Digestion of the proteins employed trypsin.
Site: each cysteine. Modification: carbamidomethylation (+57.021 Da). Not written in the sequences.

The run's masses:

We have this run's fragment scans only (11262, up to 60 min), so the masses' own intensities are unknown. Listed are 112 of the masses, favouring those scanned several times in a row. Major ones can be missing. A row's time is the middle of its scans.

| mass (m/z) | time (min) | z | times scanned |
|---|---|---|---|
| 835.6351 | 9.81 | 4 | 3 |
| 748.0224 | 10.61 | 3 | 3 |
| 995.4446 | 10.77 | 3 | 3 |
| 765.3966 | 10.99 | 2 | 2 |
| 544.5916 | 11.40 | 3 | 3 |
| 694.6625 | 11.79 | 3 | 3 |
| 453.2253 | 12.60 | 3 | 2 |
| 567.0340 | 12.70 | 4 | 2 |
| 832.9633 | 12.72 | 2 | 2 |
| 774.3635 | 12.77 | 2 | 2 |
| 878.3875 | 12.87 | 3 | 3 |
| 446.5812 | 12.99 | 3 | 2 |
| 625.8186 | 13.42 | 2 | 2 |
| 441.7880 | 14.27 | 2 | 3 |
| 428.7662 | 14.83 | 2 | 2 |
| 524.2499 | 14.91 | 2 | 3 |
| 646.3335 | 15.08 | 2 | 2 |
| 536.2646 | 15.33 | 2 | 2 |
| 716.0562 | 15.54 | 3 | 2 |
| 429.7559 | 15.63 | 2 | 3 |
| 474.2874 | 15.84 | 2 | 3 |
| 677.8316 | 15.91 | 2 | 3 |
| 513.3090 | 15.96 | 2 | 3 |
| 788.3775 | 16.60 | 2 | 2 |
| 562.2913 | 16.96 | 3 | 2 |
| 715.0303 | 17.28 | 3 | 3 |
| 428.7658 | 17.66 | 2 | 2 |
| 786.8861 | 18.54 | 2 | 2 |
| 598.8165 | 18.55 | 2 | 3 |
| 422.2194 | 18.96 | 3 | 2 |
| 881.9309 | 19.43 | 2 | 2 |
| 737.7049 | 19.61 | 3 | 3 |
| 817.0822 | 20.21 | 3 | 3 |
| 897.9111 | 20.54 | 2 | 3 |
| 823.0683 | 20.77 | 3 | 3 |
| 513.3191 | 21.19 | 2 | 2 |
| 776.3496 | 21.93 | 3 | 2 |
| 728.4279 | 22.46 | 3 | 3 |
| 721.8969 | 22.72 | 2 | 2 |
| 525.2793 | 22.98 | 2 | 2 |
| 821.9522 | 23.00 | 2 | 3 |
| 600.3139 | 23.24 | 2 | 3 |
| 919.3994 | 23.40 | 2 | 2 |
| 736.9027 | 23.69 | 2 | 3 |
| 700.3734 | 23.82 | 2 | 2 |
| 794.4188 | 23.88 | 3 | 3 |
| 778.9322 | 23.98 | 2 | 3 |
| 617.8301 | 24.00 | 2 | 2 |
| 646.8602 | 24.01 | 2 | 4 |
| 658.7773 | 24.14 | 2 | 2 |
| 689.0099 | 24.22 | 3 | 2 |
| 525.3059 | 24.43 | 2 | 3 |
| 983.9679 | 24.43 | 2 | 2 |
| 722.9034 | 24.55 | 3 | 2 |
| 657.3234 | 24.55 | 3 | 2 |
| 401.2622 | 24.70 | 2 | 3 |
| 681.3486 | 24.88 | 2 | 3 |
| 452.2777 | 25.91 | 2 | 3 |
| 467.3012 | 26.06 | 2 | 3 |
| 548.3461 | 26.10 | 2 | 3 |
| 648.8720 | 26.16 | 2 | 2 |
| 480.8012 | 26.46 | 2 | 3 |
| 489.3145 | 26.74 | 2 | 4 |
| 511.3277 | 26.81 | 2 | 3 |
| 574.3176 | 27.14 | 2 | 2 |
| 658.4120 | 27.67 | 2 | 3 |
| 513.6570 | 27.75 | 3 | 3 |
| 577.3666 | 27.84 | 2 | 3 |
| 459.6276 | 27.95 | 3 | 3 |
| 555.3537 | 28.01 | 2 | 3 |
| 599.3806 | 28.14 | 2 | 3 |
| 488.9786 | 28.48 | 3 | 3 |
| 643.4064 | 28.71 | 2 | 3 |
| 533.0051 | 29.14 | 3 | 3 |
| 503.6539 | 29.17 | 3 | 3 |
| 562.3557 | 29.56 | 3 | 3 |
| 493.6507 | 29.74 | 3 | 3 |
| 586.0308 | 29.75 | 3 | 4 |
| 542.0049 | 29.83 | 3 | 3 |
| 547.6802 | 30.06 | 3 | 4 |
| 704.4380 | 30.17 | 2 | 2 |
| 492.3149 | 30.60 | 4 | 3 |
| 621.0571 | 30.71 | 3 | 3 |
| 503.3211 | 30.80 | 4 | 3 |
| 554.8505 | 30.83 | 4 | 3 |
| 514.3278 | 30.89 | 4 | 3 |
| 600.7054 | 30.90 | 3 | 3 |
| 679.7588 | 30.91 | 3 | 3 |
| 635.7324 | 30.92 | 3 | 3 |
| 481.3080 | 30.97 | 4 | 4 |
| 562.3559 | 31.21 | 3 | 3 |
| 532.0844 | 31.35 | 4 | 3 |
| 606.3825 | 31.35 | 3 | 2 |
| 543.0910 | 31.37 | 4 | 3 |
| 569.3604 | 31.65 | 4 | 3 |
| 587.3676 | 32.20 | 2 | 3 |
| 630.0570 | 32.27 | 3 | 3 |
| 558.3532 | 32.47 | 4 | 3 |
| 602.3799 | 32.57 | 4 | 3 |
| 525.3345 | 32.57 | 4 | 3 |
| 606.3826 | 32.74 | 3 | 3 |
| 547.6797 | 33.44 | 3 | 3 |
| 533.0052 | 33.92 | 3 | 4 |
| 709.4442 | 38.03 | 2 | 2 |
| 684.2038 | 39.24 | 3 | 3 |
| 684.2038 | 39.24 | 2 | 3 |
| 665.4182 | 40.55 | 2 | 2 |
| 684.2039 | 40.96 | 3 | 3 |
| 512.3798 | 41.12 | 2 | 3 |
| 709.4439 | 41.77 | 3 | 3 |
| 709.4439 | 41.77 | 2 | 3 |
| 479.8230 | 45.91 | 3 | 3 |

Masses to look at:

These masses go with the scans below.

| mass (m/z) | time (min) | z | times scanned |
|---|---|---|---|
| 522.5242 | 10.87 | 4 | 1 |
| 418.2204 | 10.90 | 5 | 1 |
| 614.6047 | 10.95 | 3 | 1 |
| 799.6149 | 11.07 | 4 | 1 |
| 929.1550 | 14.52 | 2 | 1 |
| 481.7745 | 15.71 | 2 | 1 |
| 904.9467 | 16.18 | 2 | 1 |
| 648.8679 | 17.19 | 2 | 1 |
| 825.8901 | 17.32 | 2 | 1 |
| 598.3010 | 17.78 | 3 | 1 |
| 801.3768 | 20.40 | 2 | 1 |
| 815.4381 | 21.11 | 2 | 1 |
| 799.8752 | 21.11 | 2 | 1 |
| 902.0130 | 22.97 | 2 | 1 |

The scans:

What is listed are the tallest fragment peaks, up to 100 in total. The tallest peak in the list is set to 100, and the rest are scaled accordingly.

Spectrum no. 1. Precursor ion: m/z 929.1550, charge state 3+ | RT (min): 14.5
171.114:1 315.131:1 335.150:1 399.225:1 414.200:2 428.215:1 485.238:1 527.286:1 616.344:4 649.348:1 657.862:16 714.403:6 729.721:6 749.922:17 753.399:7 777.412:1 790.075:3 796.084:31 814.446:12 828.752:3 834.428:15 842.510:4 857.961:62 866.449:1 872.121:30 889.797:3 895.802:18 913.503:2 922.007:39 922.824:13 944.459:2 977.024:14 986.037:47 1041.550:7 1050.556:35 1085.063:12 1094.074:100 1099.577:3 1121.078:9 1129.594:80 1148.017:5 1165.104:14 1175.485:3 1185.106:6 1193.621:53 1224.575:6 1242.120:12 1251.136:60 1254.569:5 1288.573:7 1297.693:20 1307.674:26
Identified fragments:
* 616.344 = y6
* 657.862 = y13 2+
* 714.403 = y14 2+
* 749.922 = y15 2+
* 814.446 = y16 2+
* 857.961 = y17 2+
* 922.007 = y18 2+
* 986.037 = y19 2+
* 1050.556 = y20 2+
* 1094.074 = y21 2+
* 1129.594 = y22 2+
* 1165.104 = y23 2+
* 1193.621 = y24 2+
* 1251.136 = y25 2+
* 834.428 = y25 3+
* 1307.674 = y26 2+
* 872.121 = y26 3+
* 895.802 = y27 3+
* 171.114 = b2
* 399.225 = b4
* 527.286 = b6
* 1085.063 = b22 2+
* 1297.693 = y13-NH3
* 649.348 = y13-NH3 2+
* 977.024 = y19-H2O 2+
* 1041.550 = y20-H2O 2+
* 1121.078 = y22-NH3 2+
* 1185.106 = y24-NH3 2+
* 1242.120 = y25-H2O 2+
* 922.824 = precursor-H2O 3+
* 315.131 = int DGAA
Best hit: VALDGAASEQKSEALPTSAVSRPSSAVR selected as M+1
Est. probability: 0.99
Other candidates: none found

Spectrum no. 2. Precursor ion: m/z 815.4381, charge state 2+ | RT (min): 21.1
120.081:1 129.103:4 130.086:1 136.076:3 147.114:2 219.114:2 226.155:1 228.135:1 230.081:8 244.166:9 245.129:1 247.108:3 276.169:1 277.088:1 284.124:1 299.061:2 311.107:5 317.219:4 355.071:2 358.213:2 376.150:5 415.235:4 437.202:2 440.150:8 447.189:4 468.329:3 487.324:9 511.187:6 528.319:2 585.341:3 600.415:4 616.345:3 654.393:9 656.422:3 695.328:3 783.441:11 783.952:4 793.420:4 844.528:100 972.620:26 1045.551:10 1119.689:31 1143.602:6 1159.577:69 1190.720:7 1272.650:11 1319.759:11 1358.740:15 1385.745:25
Identified fragments:
* 147.114 = y1
* 317.219 = y3
* 487.324 = y5
* 600.415 = y6
* 844.528 = y8
* 972.620 = y9
* 1119.689 = y10
* 1190.720 = y11
* 1319.759 = y12
* 311.107 = b2
* 440.150 = b3
* 511.187 = b4
* 129.103 = y1-H2O
* 130.086 = y1-NH3
* 247.108 = b2-CH4SO
* 376.150 = b3-CH4SO
* 447.189 = b4-CH4SO
* 783.441 = precursor-CH4SO 2+
* 219.114 = int AF
* 226.155 = int KP
* 228.135 = int GIG
* 245.129 = int PF
* 276.169 = int FK
* 277.088 = int M[Oxidation]E
* 358.213 = int PFL
* 415.235 = int PFLG
* 528.319 = int PFLGI
* 585.341 = int PFLGIG
* 120.081 = imm(F)
* 136.076 = imm(Y)
Best hit: YM[Oxidation]EAFKPFLGIGLK
Est. probability: 0.99
Other candidates: none found
Probable co-eluting peptide: RVLVADQFDDLLPK (2+, m/z 814.95): y2 244.166, b4 468.329, b6 654.393, b10 1159.577, b12 1385.745

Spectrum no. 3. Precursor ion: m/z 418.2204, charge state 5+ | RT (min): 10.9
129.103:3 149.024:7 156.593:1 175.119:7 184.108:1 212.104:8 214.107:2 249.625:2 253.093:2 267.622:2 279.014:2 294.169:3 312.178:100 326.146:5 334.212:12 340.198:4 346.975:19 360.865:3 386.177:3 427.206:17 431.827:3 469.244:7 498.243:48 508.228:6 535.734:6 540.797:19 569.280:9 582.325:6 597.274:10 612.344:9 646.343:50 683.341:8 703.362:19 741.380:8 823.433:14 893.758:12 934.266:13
Identified fragments:
* 175.119 = y1
* 312.178 = y2
* 156.593 = y2 2+
* 427.206 = y3
* 214.107 = y3 2+
* 498.243 = y4
* 249.625 = y4 2+
* 569.280 = y5
* 582.325 = b5
* 294.169 = y2-H2O
* 184.108 = int PN-CO
* 212.104 = int PN
* 253.093 = int DH
* 326.146 = int PNN
* 340.198 = int PNK
* 386.177 = int NRD
* 469.244 = int PNKE
Best hit: LPNKELINRDPNNAADHR
Est. probability: 0.90
Other candidates: none found

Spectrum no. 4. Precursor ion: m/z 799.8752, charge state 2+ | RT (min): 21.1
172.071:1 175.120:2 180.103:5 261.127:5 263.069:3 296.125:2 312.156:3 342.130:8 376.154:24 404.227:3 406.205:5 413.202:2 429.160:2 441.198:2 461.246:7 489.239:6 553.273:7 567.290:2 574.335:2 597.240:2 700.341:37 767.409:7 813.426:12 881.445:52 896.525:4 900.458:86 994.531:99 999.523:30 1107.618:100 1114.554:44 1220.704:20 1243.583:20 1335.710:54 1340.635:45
Identified fragments:
* 175.120 = y1
* 406.205 = y4
* 553.273 = y5
* 700.341 = y6
* 813.426 = y7
* 900.458 = y8
* 999.523 = y9
* 1114.554 = y10
* 172.071 = b2
* 342.130 = int PED
* 429.160 = int SPED
* 441.198 = int PEDV
Best hit: GNSPEDVSIFFGSSR
Est. probability: 0.99
Other candidates: none found
Probable co-eluting peptide: LM[Oxidation]DIIINSLYTQR (2+, m/z 798.43): b2 261.127, b3 376.154, y3 404.227, b4 489.239, y4 567.290, y6 767.409, y7 881.445, y8 994.531, y9 1107.618, y10 1220.704

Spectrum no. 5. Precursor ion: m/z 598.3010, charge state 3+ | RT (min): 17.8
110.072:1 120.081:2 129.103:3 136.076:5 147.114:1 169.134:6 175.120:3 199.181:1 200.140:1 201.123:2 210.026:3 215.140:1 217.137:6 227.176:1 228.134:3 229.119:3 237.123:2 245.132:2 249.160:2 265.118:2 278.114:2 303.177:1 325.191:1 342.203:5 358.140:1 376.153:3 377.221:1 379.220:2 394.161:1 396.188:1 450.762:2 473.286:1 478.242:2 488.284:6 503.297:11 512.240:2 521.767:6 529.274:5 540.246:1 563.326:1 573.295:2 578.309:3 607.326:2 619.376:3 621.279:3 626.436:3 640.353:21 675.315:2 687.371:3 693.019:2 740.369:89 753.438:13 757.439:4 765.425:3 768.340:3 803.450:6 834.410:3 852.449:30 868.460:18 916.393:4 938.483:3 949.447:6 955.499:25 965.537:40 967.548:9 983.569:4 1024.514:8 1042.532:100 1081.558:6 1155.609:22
Identified fragments:
* 175.120 = y1
* 303.177 = y2
* 503.297 = y4
* 640.353 = y5
* 753.438 = y6
* 377.221 = y6 2+
* 868.460 = y7
* 955.499 = y8
* 1042.532 = y9
* 521.767 = y9 2+
* 1155.609 = y10
* 578.309 = y10 2+
* 245.132 = b2
* 938.483 = y8-NH3
* 1024.514 = y9-H2O
* 217.137 = a2
* 201.123 = int IS
* 237.123 = int TY-CO
* 265.118 = int TY
* 376.153 = int ETY-H2O
* 394.161 = int ETY
* 110.072 = imm(H)
* 136.076 = imm(Y)
Best hit: LMETYISSDIHSIQR
Est. probability: 0.99
Other candidates: none found
Probable co-eluting peptide: IDIIPNPQER (2+, m/z 597.83): b2 229.119, b3 342.203, y4 529.274, y6 740.369, y9 1081.558

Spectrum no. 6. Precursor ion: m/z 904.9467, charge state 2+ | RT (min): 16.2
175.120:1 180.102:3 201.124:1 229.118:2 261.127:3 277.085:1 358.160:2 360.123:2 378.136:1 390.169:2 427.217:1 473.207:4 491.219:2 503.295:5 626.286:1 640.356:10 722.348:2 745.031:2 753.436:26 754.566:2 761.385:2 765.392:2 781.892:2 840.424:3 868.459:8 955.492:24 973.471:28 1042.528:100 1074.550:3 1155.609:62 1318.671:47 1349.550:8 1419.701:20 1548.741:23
Against scan 5, this peptide measures about 16.00 Da heavier. The peaks in common include scan 5's y1, y4, y5, y6, y7, y8, y9 and y10. Moved by the same mass: that scan's b2 to 261.127.
Identified fragments:
* 175.120 = y1
* 503.295 = y4
* 640.356 = y5
* 753.436 = y6
* 868.459 = y7
* 955.492 = y8
* 1042.528 = y9
* 1155.609 = y10
* 1318.671 = y11
* 1419.701 = y12
* 1548.741 = y13
* 261.127 = b2
* 390.169 = b3
* 491.219 = b4
* 427.217 = b4-CH4SO
* 473.207 = b4-H2O
* 201.124 = int IS
* 229.118 = int DI
* 277.085 = int M[Oxidation]E
* 360.123 = int M[Oxidation]ET-H2O
* 378.136 = int M[Oxidation]ET
Best hit: LM[Oxidation]ETYISSDIHSIQR
Est. probability: 0.99
Other candidates: none found

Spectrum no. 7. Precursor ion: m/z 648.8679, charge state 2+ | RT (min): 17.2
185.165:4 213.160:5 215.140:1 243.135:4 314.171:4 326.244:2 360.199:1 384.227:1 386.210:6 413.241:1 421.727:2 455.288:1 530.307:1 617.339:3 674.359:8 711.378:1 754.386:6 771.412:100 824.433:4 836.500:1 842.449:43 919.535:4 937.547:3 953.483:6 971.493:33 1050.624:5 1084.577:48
Identified fragments:
* 360.199 = y3
* 530.307 = y5
* 617.339 = y6
* 674.359 = y7
* 771.412 = y8
* 386.210 = y8 2+
* 842.449 = y9
* 421.727 = y9 2+
* 971.493 = y10
* 1084.577 = y11
* 213.160 = b2
* 326.244 = b3
* 455.288 = b4
* 754.386 = y8-NH3
* 824.433 = y9-H2O
* 953.483 = y10-H2O
* 919.535 = b10-H2O
* 185.165 = a2
* 215.140 = int LE-CO
* 243.135 = int LE
* 314.171 = int LEA
* 413.241 = int VLEA
Best hit: LVLEAPGSGIGQR
Est. probability: 0.99
Other candidates: none found

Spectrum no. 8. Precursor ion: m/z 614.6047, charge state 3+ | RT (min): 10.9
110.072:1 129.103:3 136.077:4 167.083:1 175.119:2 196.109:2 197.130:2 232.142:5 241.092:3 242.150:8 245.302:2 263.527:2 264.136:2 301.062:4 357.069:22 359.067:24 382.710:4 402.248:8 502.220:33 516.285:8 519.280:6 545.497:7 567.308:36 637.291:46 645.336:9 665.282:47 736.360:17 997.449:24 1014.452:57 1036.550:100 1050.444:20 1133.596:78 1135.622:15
Identified fragments:
* 175.119 = y1
* 232.142 = y2
* 402.248 = y4
* 516.285 = y5
* 645.336 = y6
* 502.220 = b4
* 665.282 = b5
* 1050.444 = b9
* 637.291 = a5
* 136.077 = imm(Y)
Best hit: RCANYVN[Deamidated]GNM[Oxidation]ENAVGR
Est. probability: 0.70
Other candidates: RCANYVNGN[Deamidated]M[Oxidation]ENAVGR (prob. 0.15)

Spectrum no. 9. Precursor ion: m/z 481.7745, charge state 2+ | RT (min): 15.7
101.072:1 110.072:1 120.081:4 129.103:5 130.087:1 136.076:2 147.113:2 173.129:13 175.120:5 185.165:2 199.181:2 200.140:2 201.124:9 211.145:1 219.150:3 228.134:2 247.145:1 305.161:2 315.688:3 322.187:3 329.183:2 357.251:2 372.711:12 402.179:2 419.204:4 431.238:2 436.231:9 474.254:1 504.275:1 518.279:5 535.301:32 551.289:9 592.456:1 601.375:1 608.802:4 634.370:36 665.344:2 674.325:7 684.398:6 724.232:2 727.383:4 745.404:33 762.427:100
Identified fragments:
* 175.120 = y1
* 322.187 = y2
* 436.231 = y3
* 535.301 = y4
* 634.370 = y5
* 762.427 = y6
* 201.124 = b2
* 329.183 = b3
* 305.161 = y2-NH3
* 419.204 = y3-NH3
* 518.279 = y4-NH3
* 745.404 = y6-NH3
* 173.129 = a2
* 200.140 = int VQ-CO
* 228.134 = int VQ
* 101.072 = imm(Q)
* 120.081 = imm(F)
Best hit: TVQVVNFR
Est. probability: 0.99
Other candidates: none found

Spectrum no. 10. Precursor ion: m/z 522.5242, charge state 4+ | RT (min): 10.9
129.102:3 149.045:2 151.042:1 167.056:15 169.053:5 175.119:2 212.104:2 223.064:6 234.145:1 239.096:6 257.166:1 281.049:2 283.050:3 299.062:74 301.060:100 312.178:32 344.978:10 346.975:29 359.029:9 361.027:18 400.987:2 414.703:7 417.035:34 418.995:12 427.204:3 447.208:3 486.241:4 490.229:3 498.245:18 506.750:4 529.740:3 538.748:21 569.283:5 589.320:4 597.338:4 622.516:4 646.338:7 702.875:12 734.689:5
The same neutral mass as scan 3, at another charge and at about the same time. The peaks in common include that scan's y1, y2, y3, y4 and y5.
Identified fragments:
* 175.119 = y1
* 312.178 = y2
* 427.204 = y3
* 498.245 = y4
* 569.283 = y5
* 597.338 = b10 2+
* 702.875 = b12 2+
Best hit: LPNKELINRDPNNAADHR
Est. probability: 0.90
Other candidates: none found

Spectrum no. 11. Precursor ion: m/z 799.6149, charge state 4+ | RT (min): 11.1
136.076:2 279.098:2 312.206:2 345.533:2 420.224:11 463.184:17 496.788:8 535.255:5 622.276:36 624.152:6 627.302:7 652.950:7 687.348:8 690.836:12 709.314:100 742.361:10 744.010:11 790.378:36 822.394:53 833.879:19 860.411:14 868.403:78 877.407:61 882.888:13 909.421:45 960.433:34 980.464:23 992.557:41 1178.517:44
Identified fragments:
* 420.224 = y4
* 535.255 = y5
* 622.276 = y6
* 709.314 = y7
* 822.394 = y8
* 909.421 = y9
* 980.464 = y10
* 687.348 = b6
* 690.836 = b12 2+
* 790.378 = b15 2+
* 833.879 = b16 2+
* 877.407 = b17 2+
* 868.403 = b8-NH3
* 960.433 = b19-H2O 2+
* 1178.517 = b23-H2O 2+
* 279.098 = int YD
* 463.184 = int PSYD
* 136.076 = imm(Y)
Best hit: RGSEEKPTHETQAGASSPSYDASLSSDASSR
Est. probability: 0.90
Other candidates: none found

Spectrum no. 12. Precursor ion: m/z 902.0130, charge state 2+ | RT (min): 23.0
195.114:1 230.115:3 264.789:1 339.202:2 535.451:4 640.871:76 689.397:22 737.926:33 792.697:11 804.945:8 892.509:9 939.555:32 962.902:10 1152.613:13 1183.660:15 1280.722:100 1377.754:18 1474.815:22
Identified fragments:
* 939.555 = y9
* 1183.660 = y11
* 1280.722 = y12
* 640.871 = y12 2+
* 689.397 = y13 2+
* 1474.815 = y14
* 737.926 = y14 2+
* 230.115 = b3
* 339.202 = int AAVP
Best hit: SAAVPPPPFPSPVLLTGR
Est. probability: 0.90
Other candidates: none found

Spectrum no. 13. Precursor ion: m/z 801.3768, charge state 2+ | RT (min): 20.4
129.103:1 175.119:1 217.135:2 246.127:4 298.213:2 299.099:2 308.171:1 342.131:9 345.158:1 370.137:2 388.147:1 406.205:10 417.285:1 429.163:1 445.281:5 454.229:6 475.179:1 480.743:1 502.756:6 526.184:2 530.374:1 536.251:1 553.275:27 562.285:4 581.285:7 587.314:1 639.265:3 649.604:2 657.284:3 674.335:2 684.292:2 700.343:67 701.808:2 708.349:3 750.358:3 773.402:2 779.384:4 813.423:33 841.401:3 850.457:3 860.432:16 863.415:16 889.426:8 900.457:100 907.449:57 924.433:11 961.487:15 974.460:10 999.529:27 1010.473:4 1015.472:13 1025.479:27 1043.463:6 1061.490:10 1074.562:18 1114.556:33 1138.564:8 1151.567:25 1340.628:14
Identified fragments:
* 175.119 = y1
* 406.205 = y4
* 553.275 = y5
* 700.343 = y6
* 813.423 = y7
* 900.457 = y8
* 999.529 = y9
* 1114.556 = y10
* 536.251 = y5-NH3
* 342.131 = int PED
* 429.163 = int SPED
Best hit: GNSPEDVSIFFGSSR selected as M+3
Est. probability: 0.60
Other candidates: GN[Deamidated]SPEDVSIFFGSSR selected as M+2 (prob. 0.40)
The 1 Da shift has two readings: isotope or deamidation.

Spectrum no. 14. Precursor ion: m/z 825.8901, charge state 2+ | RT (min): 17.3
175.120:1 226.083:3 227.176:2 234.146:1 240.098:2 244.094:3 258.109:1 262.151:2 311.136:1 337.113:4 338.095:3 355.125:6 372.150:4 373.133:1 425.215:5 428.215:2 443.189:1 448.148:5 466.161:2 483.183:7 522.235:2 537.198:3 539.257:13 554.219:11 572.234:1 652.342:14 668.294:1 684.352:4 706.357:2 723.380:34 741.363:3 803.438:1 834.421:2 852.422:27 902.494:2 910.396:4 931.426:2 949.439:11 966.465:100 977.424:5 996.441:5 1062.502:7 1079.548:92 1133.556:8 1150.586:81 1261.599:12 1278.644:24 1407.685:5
Identified fragments:
* 175.120 = y1
* 262.151 = y2
* 425.215 = y3
* 539.257 = y4
* 652.342 = y5
* 723.380 = y6
* 852.422 = y7
* 966.465 = y8
* 1079.548 = y9
* 1150.586 = y10
* 1278.644 = y11
* 1407.685 = y12
* 244.094 = b2
* 373.133 = b3
* 572.234 = b5
* 522.235 = y4-NH3
* 706.357 = y6-NH3
* 949.439 = y8-NH3
* 1133.556 = y10-NH3
* 226.083 = b2-H2O
* 355.125 = b3-H2O
* 483.183 = b4-H2O
* 554.219 = b5-H2O
* 668.294 = b6-NH3
* 910.396 = b8-H2O
* 240.098 = int EQ-H2O
* 258.109 = int EQ
* 372.150 = int NEQ
* 428.215 = int ALNE
* 443.189 = int NEQA
Best hit: ENEQALNEALNYSR
Est. probability: 0.99
Other candidates: none found

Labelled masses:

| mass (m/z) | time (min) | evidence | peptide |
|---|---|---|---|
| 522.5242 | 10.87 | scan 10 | LPNKELINRDPNNAADHR |
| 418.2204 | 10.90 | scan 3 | LPNKELINRDPNNAADHR |
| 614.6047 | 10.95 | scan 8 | RCANYVN[Deamidated]GNM[Oxidation]ENAVGR (uncertain) |
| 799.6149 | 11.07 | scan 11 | RGSEEKPTHETQAGASSPSYDASLSSDASSR |
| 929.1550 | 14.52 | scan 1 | VALDGAASEQKSEALPTSAVSRPSSAVR selected as M+1 |
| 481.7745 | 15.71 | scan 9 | TVQVVNFR |
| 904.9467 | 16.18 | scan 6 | LM[Oxidation]ETYISSDIHSIQR |
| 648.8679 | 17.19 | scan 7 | LVLEAPGSGIGQR |
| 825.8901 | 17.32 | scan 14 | ENEQALNEALNYSR |
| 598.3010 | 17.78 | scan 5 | LMETYISSDIHSIQR |
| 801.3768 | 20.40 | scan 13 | GNSPEDVSIFFGSSR selected as M+3 (uncertain) |
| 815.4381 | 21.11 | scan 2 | YM[Oxidation]EAFKPFLGIGLK |
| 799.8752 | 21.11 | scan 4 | GNSPEDVSIFFGSSR |
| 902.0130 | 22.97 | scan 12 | SAAVPPPPFPSPVLLTGR |